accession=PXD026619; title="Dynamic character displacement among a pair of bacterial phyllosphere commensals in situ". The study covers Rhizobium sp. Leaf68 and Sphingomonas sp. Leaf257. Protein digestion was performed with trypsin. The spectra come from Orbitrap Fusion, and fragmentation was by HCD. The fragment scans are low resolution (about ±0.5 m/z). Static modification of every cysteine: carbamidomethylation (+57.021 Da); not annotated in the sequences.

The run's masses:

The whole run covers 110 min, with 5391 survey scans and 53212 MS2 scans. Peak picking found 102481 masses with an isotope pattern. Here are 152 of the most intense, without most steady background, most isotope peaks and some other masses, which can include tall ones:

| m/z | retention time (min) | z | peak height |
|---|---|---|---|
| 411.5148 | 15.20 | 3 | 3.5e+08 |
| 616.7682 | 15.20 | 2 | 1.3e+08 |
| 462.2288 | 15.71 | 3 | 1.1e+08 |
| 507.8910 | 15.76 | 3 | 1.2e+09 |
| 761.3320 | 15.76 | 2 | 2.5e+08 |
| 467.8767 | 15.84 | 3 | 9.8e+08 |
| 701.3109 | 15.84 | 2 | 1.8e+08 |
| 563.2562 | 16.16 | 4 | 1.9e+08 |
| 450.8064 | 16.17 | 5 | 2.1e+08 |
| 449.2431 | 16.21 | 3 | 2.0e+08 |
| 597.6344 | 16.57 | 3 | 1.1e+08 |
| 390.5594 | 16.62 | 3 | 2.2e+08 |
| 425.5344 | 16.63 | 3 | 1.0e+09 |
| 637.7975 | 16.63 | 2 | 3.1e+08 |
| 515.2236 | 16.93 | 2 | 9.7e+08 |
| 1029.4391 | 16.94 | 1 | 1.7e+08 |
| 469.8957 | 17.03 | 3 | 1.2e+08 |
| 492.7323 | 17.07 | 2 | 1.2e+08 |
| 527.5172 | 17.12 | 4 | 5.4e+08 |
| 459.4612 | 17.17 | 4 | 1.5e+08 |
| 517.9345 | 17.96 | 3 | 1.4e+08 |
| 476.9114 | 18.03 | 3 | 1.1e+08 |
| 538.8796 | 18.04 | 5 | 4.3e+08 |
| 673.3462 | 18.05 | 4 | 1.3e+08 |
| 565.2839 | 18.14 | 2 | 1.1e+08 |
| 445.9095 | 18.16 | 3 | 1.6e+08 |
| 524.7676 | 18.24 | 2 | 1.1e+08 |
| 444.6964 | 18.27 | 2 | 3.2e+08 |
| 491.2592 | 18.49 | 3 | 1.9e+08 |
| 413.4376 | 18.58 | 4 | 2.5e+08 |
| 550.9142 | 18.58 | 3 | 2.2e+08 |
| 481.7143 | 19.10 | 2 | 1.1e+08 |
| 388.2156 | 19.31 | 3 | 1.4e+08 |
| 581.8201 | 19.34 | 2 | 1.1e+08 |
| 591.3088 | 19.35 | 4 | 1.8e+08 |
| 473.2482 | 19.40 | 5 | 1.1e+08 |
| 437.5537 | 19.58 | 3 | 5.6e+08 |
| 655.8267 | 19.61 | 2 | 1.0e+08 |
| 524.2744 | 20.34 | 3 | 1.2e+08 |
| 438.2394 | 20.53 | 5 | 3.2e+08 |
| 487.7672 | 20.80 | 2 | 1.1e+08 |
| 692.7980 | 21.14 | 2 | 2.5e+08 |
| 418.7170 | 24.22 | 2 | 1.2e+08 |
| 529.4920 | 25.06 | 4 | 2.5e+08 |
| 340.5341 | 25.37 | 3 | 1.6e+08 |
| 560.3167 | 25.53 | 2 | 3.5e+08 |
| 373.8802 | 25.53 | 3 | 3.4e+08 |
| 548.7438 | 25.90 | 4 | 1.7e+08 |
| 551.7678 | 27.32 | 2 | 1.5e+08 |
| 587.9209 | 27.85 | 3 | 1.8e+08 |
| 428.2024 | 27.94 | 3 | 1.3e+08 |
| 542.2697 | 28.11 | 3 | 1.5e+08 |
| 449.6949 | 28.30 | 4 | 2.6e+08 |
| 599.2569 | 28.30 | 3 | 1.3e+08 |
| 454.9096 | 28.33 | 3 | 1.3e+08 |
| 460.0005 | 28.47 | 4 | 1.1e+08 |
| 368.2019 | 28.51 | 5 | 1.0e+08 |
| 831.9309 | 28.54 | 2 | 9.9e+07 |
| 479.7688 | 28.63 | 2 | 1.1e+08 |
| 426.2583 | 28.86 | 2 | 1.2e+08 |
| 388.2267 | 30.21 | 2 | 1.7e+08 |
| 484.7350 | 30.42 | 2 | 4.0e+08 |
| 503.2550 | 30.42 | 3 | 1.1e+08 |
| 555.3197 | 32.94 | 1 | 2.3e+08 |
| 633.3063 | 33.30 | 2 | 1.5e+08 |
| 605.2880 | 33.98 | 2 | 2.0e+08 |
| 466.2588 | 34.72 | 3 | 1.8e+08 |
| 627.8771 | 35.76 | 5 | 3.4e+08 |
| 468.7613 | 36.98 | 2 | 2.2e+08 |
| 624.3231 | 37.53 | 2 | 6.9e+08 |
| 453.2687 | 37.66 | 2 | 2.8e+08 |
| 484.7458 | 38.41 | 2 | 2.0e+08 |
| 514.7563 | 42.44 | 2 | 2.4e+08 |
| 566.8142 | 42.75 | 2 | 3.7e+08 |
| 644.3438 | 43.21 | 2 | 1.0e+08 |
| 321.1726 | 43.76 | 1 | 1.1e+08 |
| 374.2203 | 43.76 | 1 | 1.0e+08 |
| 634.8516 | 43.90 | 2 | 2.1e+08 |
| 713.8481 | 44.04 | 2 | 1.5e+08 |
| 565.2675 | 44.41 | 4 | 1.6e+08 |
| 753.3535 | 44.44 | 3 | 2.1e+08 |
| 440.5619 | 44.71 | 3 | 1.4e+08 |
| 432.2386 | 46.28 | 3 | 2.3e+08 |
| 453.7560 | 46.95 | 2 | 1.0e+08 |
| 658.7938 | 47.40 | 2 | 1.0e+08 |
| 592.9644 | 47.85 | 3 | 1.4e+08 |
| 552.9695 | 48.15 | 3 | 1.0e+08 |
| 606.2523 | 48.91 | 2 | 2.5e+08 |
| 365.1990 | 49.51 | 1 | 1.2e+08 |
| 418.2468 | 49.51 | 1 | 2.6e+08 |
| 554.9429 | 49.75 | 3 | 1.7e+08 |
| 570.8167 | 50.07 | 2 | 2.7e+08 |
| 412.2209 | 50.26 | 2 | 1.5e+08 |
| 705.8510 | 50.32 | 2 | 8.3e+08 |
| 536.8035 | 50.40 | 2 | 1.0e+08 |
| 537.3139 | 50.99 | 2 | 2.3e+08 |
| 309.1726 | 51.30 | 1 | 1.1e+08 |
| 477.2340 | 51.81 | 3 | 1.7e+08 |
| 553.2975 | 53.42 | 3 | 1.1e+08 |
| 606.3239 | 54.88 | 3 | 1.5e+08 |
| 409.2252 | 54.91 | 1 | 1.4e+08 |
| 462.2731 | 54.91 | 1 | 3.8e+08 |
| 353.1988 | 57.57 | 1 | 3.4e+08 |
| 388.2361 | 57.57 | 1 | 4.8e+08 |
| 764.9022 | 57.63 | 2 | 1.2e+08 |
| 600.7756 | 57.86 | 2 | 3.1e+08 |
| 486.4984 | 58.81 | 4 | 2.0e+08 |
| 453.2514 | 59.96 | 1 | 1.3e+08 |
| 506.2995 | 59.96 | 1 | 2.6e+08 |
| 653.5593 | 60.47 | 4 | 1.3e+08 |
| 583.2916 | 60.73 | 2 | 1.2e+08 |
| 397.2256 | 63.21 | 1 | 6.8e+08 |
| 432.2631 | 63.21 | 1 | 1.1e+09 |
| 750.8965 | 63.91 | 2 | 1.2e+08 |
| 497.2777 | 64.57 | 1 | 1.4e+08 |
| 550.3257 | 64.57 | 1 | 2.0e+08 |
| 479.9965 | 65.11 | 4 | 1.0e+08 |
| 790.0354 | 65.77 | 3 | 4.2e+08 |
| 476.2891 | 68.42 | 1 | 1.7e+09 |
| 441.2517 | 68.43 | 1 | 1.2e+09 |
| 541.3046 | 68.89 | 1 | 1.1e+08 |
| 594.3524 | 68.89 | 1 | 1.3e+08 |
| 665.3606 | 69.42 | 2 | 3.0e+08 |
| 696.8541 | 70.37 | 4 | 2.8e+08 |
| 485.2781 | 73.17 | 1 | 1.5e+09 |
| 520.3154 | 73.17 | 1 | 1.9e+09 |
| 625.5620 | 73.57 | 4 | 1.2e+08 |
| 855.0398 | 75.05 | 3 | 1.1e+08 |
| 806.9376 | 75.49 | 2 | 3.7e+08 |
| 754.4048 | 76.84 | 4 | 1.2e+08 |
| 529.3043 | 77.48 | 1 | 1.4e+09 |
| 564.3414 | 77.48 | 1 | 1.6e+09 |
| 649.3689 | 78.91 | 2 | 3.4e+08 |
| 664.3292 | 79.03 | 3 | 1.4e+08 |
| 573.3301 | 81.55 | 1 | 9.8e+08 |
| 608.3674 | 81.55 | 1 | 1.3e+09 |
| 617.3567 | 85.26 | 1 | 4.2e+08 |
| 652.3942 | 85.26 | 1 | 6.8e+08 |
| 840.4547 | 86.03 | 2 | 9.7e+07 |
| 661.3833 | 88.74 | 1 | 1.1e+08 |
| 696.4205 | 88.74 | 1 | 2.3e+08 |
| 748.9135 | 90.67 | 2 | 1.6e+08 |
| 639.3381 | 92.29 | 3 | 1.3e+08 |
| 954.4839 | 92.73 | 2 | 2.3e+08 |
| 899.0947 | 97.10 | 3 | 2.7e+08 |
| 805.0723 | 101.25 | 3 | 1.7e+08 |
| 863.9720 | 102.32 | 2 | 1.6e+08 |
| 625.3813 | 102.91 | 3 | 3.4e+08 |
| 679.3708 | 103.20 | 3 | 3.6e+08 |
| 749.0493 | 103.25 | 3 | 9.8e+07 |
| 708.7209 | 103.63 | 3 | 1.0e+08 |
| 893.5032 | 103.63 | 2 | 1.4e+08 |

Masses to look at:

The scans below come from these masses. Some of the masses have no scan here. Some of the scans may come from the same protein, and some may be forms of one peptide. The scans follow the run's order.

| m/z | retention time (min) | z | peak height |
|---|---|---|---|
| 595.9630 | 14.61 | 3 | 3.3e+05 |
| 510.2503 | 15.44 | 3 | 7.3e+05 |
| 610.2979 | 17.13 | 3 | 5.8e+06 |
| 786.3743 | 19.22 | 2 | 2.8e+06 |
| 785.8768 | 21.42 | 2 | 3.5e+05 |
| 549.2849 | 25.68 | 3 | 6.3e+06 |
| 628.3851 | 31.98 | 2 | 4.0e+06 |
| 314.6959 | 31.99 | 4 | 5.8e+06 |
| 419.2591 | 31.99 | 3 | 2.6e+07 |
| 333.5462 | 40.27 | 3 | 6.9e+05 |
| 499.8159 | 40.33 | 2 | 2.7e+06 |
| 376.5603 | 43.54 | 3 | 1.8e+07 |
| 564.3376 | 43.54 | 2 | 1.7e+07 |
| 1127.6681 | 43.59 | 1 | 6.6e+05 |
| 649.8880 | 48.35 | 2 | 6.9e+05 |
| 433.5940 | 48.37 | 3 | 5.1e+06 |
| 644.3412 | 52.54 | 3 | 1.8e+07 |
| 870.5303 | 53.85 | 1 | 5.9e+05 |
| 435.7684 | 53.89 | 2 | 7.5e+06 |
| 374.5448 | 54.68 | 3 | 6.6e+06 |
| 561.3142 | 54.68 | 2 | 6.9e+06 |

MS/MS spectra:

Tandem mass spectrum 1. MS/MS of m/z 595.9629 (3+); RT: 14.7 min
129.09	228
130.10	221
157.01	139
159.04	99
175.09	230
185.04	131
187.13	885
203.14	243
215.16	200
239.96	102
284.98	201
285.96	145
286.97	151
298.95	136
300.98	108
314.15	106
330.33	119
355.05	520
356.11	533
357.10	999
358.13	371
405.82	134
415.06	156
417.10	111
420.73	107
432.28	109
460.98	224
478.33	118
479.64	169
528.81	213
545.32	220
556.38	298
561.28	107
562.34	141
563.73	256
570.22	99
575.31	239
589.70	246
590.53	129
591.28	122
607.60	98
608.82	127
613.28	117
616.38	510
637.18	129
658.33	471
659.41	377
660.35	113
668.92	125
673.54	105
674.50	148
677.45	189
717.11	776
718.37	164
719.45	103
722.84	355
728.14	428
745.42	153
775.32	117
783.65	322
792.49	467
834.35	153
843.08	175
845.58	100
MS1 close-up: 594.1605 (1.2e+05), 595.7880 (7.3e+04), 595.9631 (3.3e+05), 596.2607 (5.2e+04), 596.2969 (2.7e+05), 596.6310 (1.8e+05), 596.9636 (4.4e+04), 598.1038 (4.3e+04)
Top hit: TTETHQDQQTALREK
Confidence: very strong
From: DUF883 domain-containing protein (N4G62_00810, A0ABU5LLD1, Sphingomonas sanguinis)
Identified fragments:
432.28  y3
545.32  y4
616.38  y5
845.58  y7
608.82  y10²⁺
677.45  y11²⁺
728.14  y12²⁺
792.49  y13²⁺
843.08  y14²⁺
203.14  b2
570.22  b5
129.09  y1-H2O
185.04  b2-H2O
314.15  b3-H2O
175.09  a2

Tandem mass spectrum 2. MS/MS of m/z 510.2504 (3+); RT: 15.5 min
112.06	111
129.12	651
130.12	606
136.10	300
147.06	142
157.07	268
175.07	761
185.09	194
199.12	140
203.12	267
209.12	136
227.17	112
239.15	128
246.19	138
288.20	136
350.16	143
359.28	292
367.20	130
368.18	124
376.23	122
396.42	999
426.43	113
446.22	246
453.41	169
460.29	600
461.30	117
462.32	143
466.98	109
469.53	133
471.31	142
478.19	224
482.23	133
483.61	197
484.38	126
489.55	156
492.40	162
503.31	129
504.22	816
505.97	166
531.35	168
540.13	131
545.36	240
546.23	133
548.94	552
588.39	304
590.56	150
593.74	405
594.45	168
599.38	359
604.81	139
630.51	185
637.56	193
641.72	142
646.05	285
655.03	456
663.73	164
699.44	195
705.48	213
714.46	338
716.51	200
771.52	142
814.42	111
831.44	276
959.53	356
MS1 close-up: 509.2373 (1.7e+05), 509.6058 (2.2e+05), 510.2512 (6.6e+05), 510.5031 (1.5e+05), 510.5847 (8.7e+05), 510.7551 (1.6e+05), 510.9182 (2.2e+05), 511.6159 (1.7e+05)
Compared with scan 1, the neutral mass is about 257.14 Da lighter. Recurring here: that scan's b2. Shifted by that mass, divided by the ion's charge: that scan's y3 to 175.07 (y1 here), y4 to 288.20 (y2 here), y5 to 359.28 (y3 here), y7 to 588.39 (y5 here), y11²⁺ to 548.94 (y9²⁺ here).
Top hit: TTETHQDQQTALR
Confidence: very strong
From: DUF883 domain-containing protein (N4G62_00810, A0ABU5LLD1, Sphingomonas sanguinis)
Identified fragments:
175.07  y1
288.20  y2
359.28  y3
460.29  y4
588.39  y5
716.51  y6
831.44  y7
959.53  y8
548.94  y9²⁺
599.38  y10²⁺
714.46  y12²⁺
203.12  b2
699.44  y6-NH3
814.42  y7-NH3
185.09  b2-H2O
462.32  b8-H2O²⁺
471.31  b8²⁺ or y8-H2O²⁺
504.22  parent-H2O³⁺
461.30  y4 13C

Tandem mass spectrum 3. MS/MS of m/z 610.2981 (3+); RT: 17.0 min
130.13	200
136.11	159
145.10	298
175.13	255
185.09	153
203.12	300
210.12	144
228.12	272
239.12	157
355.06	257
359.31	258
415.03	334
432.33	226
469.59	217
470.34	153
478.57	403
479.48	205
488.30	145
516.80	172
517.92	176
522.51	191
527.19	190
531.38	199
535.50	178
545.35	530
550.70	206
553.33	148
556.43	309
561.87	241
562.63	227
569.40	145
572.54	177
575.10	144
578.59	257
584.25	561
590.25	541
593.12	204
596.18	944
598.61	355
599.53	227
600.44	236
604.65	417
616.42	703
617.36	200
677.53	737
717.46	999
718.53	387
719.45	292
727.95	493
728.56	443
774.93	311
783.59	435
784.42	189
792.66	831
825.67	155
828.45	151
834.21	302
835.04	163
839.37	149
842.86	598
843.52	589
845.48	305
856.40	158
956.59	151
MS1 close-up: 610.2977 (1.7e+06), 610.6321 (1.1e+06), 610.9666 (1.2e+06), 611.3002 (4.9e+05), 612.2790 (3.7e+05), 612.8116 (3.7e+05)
Against scan 1, the neutral mass is about 43.01 Da heavier. Shared peaks include scan 1's y3, y4, y5, y7, y11²⁺, y12²⁺, y13²⁺ and y14²⁺.
Top hit: (+43.01)-TTETHQDQQTALREK
Confidence: moderate
From: DUF883 domain-containing protein (N4G62_00810, A0ABU5LLD1, Sphingomonas sanguinis), if the peptide is right
Identified fragments:
432.33  y3
545.35  y4
616.42  y5
717.46  y6
359.31  y6²⁺
845.48  y7
677.53  y11²⁺
727.95  y12²⁺
792.66  y13²⁺
842.86  y14²⁺
145.10  b1
856.40  b7
130.13  y1-NH3
956.59  y8-NH3
228.12  b2-H2O
604.65  parent-H2O³⁺
617.36  y5 13C
718.53  y6 13C

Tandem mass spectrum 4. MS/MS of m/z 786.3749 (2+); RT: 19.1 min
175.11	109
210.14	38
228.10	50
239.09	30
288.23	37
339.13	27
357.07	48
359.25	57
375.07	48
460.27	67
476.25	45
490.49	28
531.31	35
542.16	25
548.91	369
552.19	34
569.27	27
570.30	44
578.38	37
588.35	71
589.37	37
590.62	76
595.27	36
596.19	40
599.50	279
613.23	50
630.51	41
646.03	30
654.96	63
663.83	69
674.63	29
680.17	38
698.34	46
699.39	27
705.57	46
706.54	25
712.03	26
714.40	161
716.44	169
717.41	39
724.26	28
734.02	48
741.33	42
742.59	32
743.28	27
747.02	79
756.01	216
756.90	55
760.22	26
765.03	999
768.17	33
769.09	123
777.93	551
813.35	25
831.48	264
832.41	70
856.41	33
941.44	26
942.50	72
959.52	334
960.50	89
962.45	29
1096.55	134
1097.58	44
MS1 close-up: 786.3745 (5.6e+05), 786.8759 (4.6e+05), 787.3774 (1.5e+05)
Against scan 2, this peptide measures about 43.01 Da heavier. Recurring here: that scan's y4, y5, y6, y7, y8, y9²⁺, y10²⁺ and y12²⁺.
Top hit: (+43.01)-TTETHQDQQTALR
Confidence: strong
From: DUF883 domain-containing protein (N4G62_00810, A0ABU5LLD1, Sphingomonas sanguinis)
Identified fragments:
175.11  y1
288.23  y2
359.25  y3
460.27  y4
588.35  y5
716.44  y6
831.48  y7
959.52  y8
1096.55  y9
548.91  y9²⁺
599.50  y10²⁺
663.83  y11²⁺
714.40  y12²⁺
375.07  b3
476.25  b4
613.23  b5
741.33  b6
856.41  b7
570.30  y5-H2O
698.34  y6-H2O
813.35  y7-H2O
941.44  y8-H2O
942.50  y8-NH3
228.10  b2-H2O
357.07  b3-H2O
595.27  b5-H2O
724.26  b6-NH3
717.41  y6 13C
832.41  y7 13C
960.50  y8 13C
1097.58  y9 13C

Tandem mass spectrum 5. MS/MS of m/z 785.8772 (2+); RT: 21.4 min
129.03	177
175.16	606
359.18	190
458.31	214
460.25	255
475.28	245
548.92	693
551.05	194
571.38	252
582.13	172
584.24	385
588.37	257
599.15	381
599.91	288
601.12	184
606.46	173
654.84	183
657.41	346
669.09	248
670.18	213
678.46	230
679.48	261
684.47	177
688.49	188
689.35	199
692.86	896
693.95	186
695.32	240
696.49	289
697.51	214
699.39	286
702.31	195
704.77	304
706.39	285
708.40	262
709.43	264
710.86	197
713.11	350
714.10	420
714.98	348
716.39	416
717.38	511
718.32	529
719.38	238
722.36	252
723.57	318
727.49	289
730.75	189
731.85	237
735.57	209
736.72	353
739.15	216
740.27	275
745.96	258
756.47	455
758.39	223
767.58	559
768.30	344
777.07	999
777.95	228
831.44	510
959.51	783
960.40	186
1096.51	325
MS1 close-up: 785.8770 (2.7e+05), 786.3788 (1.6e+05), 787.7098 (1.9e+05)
Relative to scan 2, this peptide measures about 42.01 Da heavier. Shared peaks include that scan's y1, y3, y4, y5, y6, y7, y8 and y9²⁺.
Top hit: (+42.01)-TTETHQDQQTALR
Confidence: very strong
From: DUF883 domain-containing protein (N4G62_00810, A0ABU5LLD1, Sphingomonas sanguinis)
Identified fragments:
175.16  y1
359.18  y3
460.25  y4
588.37  y5
716.39  y6
831.44  y7
959.51  y8
1096.51  y9
548.92  y9²⁺
475.28  b4
740.27  b6
571.38  y5-NH3
699.39  y6-NH3
722.36  b6-H2O
584.24  a5
777.07  parent-H2O²⁺
960.40  y8 13C

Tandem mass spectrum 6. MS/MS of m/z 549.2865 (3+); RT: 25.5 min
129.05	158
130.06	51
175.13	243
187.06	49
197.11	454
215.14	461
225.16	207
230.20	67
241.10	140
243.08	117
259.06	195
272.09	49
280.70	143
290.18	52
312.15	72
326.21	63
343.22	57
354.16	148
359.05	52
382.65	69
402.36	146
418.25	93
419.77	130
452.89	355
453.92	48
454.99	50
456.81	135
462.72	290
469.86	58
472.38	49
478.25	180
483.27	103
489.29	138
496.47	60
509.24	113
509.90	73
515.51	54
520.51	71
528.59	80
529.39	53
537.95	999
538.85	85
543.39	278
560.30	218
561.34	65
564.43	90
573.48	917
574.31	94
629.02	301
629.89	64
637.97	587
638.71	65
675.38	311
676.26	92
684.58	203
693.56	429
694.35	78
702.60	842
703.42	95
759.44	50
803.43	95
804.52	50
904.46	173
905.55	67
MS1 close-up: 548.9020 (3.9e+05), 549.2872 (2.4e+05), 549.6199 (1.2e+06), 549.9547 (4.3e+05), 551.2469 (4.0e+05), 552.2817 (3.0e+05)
Top hit: not identified

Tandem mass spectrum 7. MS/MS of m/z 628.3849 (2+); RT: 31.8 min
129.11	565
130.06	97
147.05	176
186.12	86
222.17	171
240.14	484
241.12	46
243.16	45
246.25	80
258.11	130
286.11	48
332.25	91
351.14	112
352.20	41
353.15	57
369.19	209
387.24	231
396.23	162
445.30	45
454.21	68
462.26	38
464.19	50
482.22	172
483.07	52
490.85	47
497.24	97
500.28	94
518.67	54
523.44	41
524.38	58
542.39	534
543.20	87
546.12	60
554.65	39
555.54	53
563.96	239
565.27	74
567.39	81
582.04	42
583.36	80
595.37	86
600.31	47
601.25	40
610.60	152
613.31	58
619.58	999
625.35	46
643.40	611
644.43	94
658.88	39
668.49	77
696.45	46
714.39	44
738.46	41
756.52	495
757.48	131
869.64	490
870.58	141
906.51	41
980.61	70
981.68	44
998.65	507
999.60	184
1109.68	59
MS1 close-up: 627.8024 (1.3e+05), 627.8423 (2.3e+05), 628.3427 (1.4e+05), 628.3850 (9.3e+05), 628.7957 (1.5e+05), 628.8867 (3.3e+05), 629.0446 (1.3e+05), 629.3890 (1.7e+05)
Top hit: EKELLTPLGKK
Confidence: very strong
From: DUF883 domain-containing protein (N4G62_00810, A0ABU5LLD1, Sphingomonas sanguinis)
Identified fragments:
147.05  y1
332.25  y3
445.30  y4
542.39  y5
643.40  y6
756.52  y7
869.64  y8
998.65  y9
563.96  y10²⁺
258.11  b2
387.24  b3
500.28  b4
613.31  b5
714.39  b6
129.11  y1-H2O
524.38  y5-H2O
625.35  y6-H2O
738.46  y7-H2O
980.61  y9-H2O
240.14  b2-H2O
369.19  b3-H2O
482.22  b4-H2O
595.37  b5-H2O
696.45  b6-H2O
906.51  b8-H2O
619.58  parent-H2O²⁺
483.07  b4-H2O 13C
543.20  y5 13C
644.43  y6 13C
757.48  y7 13C
870.58  y8 13C
999.60  y9 13C

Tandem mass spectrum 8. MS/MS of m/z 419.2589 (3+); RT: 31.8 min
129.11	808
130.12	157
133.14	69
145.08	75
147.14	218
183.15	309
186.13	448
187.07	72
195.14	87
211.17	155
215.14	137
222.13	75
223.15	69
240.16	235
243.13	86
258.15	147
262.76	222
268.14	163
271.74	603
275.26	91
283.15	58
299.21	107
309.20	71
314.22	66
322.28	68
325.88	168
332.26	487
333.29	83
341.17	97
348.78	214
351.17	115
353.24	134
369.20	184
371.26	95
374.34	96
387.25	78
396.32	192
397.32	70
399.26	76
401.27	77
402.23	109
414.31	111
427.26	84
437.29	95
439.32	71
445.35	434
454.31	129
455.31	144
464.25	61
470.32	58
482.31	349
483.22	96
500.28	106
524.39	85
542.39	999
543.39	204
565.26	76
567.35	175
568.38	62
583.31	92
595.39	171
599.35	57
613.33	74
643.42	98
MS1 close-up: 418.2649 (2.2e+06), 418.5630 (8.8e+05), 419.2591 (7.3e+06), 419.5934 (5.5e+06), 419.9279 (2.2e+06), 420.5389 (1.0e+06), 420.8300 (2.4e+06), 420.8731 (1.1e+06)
The same neutral mass as scan 7, at another charge and at about the same time. Recurring here: that scan's b3, b4, b5, y1, y3, y4, y5 and y6.
Top hit: EKELLTPLGKK
Confidence: very strong
From: DUF883 domain-containing protein (N4G62_00810, A0ABU5LLD1, Sphingomonas sanguinis)
Identified fragments:
147.14  y1
275.26  y2
332.26  y3
445.35  y4
542.39  y5
271.74  y5²⁺
643.42  y6
322.28  y6²⁺
258.15  b2
387.25  b3
500.28  b4
613.33  b5
129.11  y1-H2O
314.22  y3-H2O
240.16  b2-H2O
369.20  b3-H2O
595.39  b5-H2O
482.31  b4-H2O or b9-H2O²⁺
543.39  y5 13C

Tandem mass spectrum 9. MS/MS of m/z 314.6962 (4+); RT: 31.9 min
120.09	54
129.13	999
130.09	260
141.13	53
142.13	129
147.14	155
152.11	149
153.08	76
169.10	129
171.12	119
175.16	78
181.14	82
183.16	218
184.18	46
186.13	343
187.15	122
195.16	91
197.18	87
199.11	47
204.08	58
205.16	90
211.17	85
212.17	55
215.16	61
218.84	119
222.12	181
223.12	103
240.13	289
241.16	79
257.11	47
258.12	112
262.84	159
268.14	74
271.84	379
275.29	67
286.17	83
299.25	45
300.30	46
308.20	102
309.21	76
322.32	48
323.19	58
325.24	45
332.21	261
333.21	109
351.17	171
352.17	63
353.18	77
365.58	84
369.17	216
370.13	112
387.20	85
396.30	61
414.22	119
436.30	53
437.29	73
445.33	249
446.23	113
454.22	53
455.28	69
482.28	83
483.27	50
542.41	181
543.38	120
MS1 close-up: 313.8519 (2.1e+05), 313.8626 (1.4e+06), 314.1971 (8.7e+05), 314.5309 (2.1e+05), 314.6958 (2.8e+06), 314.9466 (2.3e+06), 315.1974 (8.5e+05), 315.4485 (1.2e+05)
Same neutral mass as scan 7, at another charge and at about the same time. Shared peaks include that scan's b2, b3, y1, y3, y4 and y5.
Top hit: EKELLTPLGKK
Confidence: very strong
From: DUF883 domain-containing protein (N4G62_00810, A0ABU5LLD1, Sphingomonas sanguinis)
Identified fragments:
147.14  y1
275.29  y2
332.21  y3
445.33  y4
542.41  y5
271.84  y5²⁺
322.32  y6²⁺
258.12  b2
387.20  b3
129.13  y1-H2O
240.13  b2-H2O
369.17  b3-H2O
482.28  b4-H2O or b9-H2O²⁺

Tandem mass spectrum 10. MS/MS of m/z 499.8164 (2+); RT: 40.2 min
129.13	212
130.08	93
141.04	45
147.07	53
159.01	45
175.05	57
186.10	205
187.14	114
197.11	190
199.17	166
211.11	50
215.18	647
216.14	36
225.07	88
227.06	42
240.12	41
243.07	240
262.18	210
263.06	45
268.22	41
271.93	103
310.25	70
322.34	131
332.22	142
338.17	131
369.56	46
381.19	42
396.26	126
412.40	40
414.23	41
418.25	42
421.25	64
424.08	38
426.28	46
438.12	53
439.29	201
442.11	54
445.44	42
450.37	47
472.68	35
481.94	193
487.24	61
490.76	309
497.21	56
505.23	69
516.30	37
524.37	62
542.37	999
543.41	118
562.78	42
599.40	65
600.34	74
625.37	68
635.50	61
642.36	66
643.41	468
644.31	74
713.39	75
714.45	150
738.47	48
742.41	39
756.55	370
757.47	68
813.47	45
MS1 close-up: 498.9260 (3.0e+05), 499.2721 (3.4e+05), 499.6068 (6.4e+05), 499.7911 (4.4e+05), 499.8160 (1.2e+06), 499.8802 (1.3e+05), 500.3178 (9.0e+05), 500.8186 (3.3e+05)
Relative to scan 8, this peptide measures about 257.14 Da lighter. The peaks in common include scan 8's y1, y3, y5, y5²⁺, y6 and y6²⁺. Shifted by that mass: scan 8's b4 to 243.07 (b2 here).
Top hit: ELLTPLGKK
Confidence: very strong
From: DUF883 domain-containing protein (N4G62_00810, A0ABU5LLD1, Sphingomonas sanguinis)
Identified fragments:
147.07  y1
332.22  y3
542.37  y5
271.93  y5²⁺
643.41  y6
322.34  y6²⁺
756.55  y7
243.07  b2
129.13  y1-H2O
524.37  y5-H2O
625.37  y6-H2O
738.47  y7-H2O
225.07  b2-H2O
338.17  b3-H2O
439.29  b4-H2O
215.18  a2
490.76  parent-H2O²⁺
543.41  y5 13C
644.31  y6 13C
757.47  y7 13C

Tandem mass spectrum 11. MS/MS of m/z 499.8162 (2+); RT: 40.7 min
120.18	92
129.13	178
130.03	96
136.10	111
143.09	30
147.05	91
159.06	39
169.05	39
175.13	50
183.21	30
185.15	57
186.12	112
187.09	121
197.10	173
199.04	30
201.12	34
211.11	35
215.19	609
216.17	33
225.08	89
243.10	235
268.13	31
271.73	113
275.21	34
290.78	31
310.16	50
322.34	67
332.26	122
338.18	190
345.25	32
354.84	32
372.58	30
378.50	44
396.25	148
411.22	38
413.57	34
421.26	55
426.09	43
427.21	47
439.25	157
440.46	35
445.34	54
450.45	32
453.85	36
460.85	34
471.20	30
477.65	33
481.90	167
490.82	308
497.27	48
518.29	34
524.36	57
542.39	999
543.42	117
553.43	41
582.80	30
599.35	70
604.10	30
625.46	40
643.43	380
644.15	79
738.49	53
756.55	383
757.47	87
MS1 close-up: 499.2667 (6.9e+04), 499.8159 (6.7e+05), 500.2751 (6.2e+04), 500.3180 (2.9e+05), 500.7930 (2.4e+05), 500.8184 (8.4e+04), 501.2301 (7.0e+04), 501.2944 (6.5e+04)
Same precursor as scan 10 and at about the same time. Shared peaks include that scan's b2, y1, y3, y5, y5²⁺, y6 and y7.
Top hit: ELLTPLGKK
Confidence: very strong
From: DUF883 domain-containing protein (N4G62_00810, A0ABU5LLD1, Sphingomonas sanguinis)
Identified fragments:
147.05  y1
275.21  y2
332.26  y3
445.34  y4
542.39  y5
271.73  y5²⁺
643.43  y6
756.55  y7
243.10  b2
129.13  y1-H2O
524.36  y5-H2O
625.46  y6-H2O
738.49  y7-H2O
225.08  b2-H2O
338.18  b3-H2O
439.25  b4-H2O
215.19  a2
490.82  parent-H2O²⁺
543.42  y5 13C
757.47  y7 13C

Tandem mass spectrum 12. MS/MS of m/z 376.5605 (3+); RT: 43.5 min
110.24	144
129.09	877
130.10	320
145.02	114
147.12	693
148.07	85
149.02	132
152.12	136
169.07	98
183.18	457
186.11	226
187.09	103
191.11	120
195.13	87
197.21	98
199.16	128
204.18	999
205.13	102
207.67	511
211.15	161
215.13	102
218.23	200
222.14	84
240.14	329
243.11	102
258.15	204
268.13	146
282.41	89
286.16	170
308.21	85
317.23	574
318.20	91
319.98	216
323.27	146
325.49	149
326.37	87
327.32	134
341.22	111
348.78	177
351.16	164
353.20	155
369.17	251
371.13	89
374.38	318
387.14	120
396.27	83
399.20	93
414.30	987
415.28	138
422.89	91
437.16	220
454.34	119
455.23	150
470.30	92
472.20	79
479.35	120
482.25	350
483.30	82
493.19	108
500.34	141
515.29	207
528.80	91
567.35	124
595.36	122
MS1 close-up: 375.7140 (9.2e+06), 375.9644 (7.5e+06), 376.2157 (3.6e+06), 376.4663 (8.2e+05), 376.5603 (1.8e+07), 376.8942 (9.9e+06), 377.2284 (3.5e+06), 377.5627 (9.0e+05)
Compared with scan 8, this peptide measures about 128.10 Da lighter. The peaks in common include scan 8's b3 and y1. Shifted by that mass, divided by the ion's charge: that scan's y3 to 204.18 (y2 here), y4 to 317.23 (y3 here), y5 to 414.30 (y4 here), y5²⁺ to 207.67 (y4²⁺ here), y6 to 515.29 (y5 here).
Top hit: EKELLTPLGK
Confidence: very strong
From: DUF883 domain-containing protein (N4G62_00810, A0ABU5LLD1, Sphingomonas sanguinis)
Identified fragments:
147.12  y1
204.18  y2
317.23  y3
414.30  y4
207.67  y4²⁺
515.29  y5
387.14  b3
129.09  y1-H2O
186.11  y2-H2O
396.27  y4-H2O
240.14  b2-H2O
369.17  b3-H2O
472.20  a4
258.15  b2 or y5²⁺
482.25  b4-H2O or b9-H2O²⁺
415.28  y4 13C

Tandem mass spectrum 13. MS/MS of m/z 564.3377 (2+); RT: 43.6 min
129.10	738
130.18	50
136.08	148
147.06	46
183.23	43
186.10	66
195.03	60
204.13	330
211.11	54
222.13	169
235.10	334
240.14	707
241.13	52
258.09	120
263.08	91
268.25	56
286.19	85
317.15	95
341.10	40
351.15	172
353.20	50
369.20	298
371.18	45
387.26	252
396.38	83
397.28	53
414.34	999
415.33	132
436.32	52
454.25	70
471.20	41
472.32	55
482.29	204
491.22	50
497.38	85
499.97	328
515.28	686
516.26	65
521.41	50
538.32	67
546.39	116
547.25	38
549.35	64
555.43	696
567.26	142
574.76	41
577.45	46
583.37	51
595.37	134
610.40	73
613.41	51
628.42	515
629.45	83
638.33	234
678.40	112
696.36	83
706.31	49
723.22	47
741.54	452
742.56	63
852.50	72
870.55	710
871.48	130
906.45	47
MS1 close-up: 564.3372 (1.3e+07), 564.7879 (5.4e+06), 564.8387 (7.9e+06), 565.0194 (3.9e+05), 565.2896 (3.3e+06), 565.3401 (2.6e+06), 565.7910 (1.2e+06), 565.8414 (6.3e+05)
The same neutral mass as scan 12, at another charge and at about the same time. Recurring here: that scan's b3, y1, y2, y3, y4 and y5.
Top hit: EKELLTPLGK
Confidence: very strong
From: DUF883 domain-containing protein (N4G62_00810, A0ABU5LLD1, Sphingomonas sanguinis)
Identified fragments:
147.06  y1
204.13  y2
317.15  y3
414.34  y4
515.28  y5
628.42  y6
741.54  y7
870.55  y8
499.97  y9²⁺
258.09  b2
387.26  b3
613.41  b5
129.10  y1-H2O
186.10  y2-H2O
396.38  y4-H2O
497.38  y5-H2O
610.40  y6-H2O
852.50  y8-H2O
240.14  b2-H2O
369.20  b3-H2O
482.29  b4-H2O
595.37  b5-H2O
696.36  b6-H2O
906.45  b8-H2O
472.32  a4
555.43  parent-H2O²⁺
415.33  y4 13C
516.26  y5 13C
629.45  y6 13C
742.56  y7 13C
871.48  y8 13C

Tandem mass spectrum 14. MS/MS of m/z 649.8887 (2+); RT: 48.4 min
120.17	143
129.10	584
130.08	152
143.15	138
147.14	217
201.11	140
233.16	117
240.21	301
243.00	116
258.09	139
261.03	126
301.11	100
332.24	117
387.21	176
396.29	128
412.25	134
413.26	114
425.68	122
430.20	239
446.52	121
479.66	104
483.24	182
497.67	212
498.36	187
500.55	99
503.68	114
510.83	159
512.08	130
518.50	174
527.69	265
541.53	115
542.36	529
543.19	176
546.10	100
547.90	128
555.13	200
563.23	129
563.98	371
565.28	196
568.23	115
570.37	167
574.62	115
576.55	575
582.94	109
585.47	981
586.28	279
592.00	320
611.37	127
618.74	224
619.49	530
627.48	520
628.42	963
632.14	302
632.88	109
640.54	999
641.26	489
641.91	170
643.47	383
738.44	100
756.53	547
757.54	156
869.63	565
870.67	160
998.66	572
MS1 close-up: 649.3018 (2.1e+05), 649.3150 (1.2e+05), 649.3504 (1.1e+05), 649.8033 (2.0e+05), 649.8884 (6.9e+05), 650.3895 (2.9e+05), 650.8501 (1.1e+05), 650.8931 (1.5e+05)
Relative to scan 9, this peptide measures about 43.01 Da heavier. Shared peaks include scan 9's y1, y3 and y5. Moved by the same mass: that scan's b2 to 301.11, b3 to 430.20.
Top hit: (+43.01)-EKELLTPLGKK
Confidence: strong
From: DUF883 domain-containing protein (N4G62_00810, A0ABU5LLD1, Sphingomonas sanguinis)
Identified fragments:
147.14  y1
332.24  y3
542.36  y5
643.47  y6
756.53  y7
869.63  y8
998.66  y9
563.98  y10²⁺
301.11  b2
430.20  b3
129.10  y1-H2O
412.25  b3-H2O
641.26  parent-H2O²⁺
543.19  y5 13C
757.54  y7 13C
870.67  y8 13C

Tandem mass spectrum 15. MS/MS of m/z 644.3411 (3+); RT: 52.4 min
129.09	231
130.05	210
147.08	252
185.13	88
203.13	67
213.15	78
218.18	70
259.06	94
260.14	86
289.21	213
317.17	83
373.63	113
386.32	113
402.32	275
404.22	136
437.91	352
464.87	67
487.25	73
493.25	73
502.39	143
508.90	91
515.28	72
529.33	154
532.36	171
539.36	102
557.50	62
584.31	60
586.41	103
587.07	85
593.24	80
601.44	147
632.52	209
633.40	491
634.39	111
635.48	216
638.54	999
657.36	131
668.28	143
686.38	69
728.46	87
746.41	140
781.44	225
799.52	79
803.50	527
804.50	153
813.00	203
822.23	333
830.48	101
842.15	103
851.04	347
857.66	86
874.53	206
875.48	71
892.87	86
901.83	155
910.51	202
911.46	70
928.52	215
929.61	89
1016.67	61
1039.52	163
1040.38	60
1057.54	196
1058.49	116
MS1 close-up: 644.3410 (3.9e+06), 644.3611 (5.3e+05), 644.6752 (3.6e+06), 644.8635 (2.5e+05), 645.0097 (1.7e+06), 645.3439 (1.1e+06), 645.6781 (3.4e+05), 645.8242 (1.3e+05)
Top hit: unassigned

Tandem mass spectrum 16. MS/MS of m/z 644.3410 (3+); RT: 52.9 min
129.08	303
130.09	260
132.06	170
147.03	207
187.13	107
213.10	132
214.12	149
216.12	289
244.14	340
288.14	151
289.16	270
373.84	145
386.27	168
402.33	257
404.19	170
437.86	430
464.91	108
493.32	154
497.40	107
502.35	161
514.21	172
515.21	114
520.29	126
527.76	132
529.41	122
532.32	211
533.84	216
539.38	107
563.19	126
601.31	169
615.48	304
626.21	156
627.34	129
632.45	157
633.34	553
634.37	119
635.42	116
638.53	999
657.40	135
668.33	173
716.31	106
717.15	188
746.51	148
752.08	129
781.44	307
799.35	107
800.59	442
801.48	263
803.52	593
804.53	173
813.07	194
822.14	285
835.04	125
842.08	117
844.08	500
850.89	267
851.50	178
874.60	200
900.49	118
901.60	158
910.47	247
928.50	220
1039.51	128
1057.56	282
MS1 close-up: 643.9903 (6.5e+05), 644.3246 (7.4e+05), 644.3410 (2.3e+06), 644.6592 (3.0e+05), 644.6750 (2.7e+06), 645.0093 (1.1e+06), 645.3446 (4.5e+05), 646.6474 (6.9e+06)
Top hit: none found

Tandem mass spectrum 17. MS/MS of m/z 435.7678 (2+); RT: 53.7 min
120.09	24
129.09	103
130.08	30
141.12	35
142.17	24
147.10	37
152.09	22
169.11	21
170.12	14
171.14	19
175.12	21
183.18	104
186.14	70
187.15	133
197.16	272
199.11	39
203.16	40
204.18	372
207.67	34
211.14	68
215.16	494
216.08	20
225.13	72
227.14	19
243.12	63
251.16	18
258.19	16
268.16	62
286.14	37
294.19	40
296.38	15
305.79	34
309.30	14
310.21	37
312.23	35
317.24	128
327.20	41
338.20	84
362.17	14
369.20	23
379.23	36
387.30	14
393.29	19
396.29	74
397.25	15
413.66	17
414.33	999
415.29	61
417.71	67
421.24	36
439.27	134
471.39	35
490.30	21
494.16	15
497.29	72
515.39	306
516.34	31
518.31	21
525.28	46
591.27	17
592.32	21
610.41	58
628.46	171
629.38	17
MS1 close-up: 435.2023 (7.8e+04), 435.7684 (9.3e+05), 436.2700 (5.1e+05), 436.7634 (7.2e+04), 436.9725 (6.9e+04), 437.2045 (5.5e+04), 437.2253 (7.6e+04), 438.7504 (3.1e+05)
Against scan 11, the neutral mass is about 128.10 Da lighter. The peaks in common include scan 11's b2 and y1. Moved by the same mass: scan 11's y3 to 204.18 (y2 here), y4 to 317.24 (y3 here), y5 to 414.33 (y4 here), y6 to 515.39 (y5 here), y7 to 628.46 (y6 here).
Top hit: ELLTPLGK
Confidence: very strong
From: DUF883 domain-containing protein (N4G62_00810, A0ABU5LLD1, Sphingomonas sanguinis)
Identified fragments:
147.10  y1
204.18  y2
317.24  y3
414.33  y4
515.39  y5
628.46  y6
243.12  b2
129.09  y1-H2O
186.14  y2-H2O
187.15  y2-NH3
610.41  y6-H2O
225.13  b2-H2O
338.20  b3-H2O
439.27  b4-H2O
215.16  a2
415.29  y4 13C
516.34  y5 13C
629.38  y6 13C

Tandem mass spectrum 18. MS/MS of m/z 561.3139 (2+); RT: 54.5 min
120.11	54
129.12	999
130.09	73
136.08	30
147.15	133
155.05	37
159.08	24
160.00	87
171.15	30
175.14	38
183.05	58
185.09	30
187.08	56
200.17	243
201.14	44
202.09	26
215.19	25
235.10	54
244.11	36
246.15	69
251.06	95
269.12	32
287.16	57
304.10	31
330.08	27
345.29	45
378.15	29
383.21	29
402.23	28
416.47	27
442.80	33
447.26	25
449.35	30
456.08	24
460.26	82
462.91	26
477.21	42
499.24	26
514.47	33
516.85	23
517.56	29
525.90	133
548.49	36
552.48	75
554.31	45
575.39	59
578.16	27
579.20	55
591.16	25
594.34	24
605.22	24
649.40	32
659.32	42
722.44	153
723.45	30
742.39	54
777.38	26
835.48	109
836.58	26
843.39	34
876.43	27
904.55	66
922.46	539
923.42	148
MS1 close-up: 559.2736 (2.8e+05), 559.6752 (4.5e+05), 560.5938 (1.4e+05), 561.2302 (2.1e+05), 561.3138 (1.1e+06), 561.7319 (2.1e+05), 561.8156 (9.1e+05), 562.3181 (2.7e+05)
Top hit: AKSLFDDVVK
Confidence: very strong
From: DUF883 domain-containing protein (N4G62_00810, A0ABU5LLD1, Sphingomonas sanguinis)
Identified fragments:
147.15  y1
246.15  y2
345.29  y3
460.26  y4
575.39  y5
722.44  y6
835.48  y7
922.46  y8
525.90  y9²⁺
200.17  b2
287.16  b3
777.38  b7
876.43  b8
129.12  y1-H2O
904.55  y8-H2O
183.05  b2-NH3
269.12  b3-H2O
383.21  b4-NH3
120.11  Imm-F
723.45  y6 13C
836.58  y7 13C
923.42  y8 13C

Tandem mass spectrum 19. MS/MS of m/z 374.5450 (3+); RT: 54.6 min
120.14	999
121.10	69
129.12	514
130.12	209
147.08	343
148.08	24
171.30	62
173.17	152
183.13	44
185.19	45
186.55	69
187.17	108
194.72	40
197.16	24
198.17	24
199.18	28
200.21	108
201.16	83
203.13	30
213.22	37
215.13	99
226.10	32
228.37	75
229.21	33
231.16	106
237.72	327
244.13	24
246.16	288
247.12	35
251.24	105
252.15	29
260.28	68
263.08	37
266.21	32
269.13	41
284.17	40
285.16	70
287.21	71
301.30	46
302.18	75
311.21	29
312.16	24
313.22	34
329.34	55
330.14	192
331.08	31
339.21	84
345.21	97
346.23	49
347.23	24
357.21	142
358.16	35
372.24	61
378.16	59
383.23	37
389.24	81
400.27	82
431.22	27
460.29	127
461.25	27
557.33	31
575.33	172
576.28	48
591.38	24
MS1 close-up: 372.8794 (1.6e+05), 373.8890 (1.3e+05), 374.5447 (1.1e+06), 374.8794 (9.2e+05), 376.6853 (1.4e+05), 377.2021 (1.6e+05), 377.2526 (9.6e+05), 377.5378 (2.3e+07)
Same neutral mass as scan 18, at another charge and at about the same time. Shared peaks include that scan's b2, b3, y1, y2, y3, y4 and y5.
Top hit: AKSLFDDVVK
Confidence: very strong
From: DUF883 domain-containing protein (N4G62_00810, A0ABU5LLD1, Sphingomonas sanguinis)
Identified fragments:
147.08  y1
246.16  y2
345.21  y3
173.17  y3²⁺
460.29  y4
575.33  y5
200.21  b2
287.21  b3
400.27  b4
389.24  b7²⁺
129.12  y1-H2O
183.13  b2-NH3
269.13  b3-H2O
120.14  Imm-F
461.25  y4 13C
576.28  y5 13C

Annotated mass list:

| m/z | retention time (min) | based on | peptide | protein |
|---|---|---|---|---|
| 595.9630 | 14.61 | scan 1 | TTETHQDQQTALREK | DUF883 domain-containing protein (A0ABU5LLD1) |
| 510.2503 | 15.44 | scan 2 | TTETHQDQQTALR | DUF883 domain-containing protein (A0ABU5LLD1) |
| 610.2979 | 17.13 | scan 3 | (+43.01)-TTETHQDQQTALREK (uncertain) | DUF883 domain-containing protein (A0ABU5LLD1), if the peptide is right |
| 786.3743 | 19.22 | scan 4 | (+43.01)-TTETHQDQQTALR | DUF883 domain-containing protein (A0ABU5LLD1) |
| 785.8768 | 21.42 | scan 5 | (+42.01)-TTETHQDQQTALR | DUF883 domain-containing protein (A0ABU5LLD1) |
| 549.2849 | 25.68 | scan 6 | unknown | - |
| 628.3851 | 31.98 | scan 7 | EKELLTPLGKK | DUF883 domain-containing protein (A0ABU5LLD1) |
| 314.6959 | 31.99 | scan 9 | EKELLTPLGKK | DUF883 domain-containing protein (A0ABU5LLD1) |
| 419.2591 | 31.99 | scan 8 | EKELLTPLGKK | DUF883 domain-containing protein (A0ABU5LLD1) |
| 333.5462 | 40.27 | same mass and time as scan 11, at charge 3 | ELLTPLGKK | DUF883 domain-containing protein (A0ABU5LLD1) |
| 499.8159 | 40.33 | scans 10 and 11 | ELLTPLGKK | DUF883 domain-containing protein (A0ABU5LLD1) |
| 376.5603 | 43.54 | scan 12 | EKELLTPLGK | DUF883 domain-containing protein (A0ABU5LLD1) |
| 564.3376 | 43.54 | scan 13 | EKELLTPLGK | DUF883 domain-containing protein (A0ABU5LLD1) |
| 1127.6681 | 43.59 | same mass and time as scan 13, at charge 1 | EKELLTPLGK | DUF883 domain-containing protein (A0ABU5LLD1) |
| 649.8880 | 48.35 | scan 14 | (+43.01)-EKELLTPLGKK | DUF883 domain-containing protein (A0ABU5LLD1) |
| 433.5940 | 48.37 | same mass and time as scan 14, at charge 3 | (+43.01)-EKELLTPLGKK | DUF883 domain-containing protein (A0ABU5LLD1) |
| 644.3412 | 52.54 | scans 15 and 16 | unknown | - |
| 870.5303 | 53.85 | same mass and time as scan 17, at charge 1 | ELLTPLGK | DUF883 domain-containing protein (A0ABU5LLD1) |
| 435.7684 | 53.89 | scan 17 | ELLTPLGK | DUF883 domain-containing protein (A0ABU5LLD1) |
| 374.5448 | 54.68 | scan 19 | AKSLFDDVVK | DUF883 domain-containing protein (A0ABU5LLD1) |
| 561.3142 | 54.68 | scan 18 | AKSLFDDVVK | DUF883 domain-containing protein (A0ABU5LLD1) |

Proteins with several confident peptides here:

- Scans 1, 2, 4, 5, 7, 8, 9, 10, 11, 12, 13, 14, 17, 18 and 19: 7 peptides of DUF883 domain-containing protein (N4G62_00810, A0ABU5LLD1, Sphingomonas sanguinis). These scans cover residues 2-16, 85-95 and 129-138 of its 157 residues. Scan 3 may belong here too.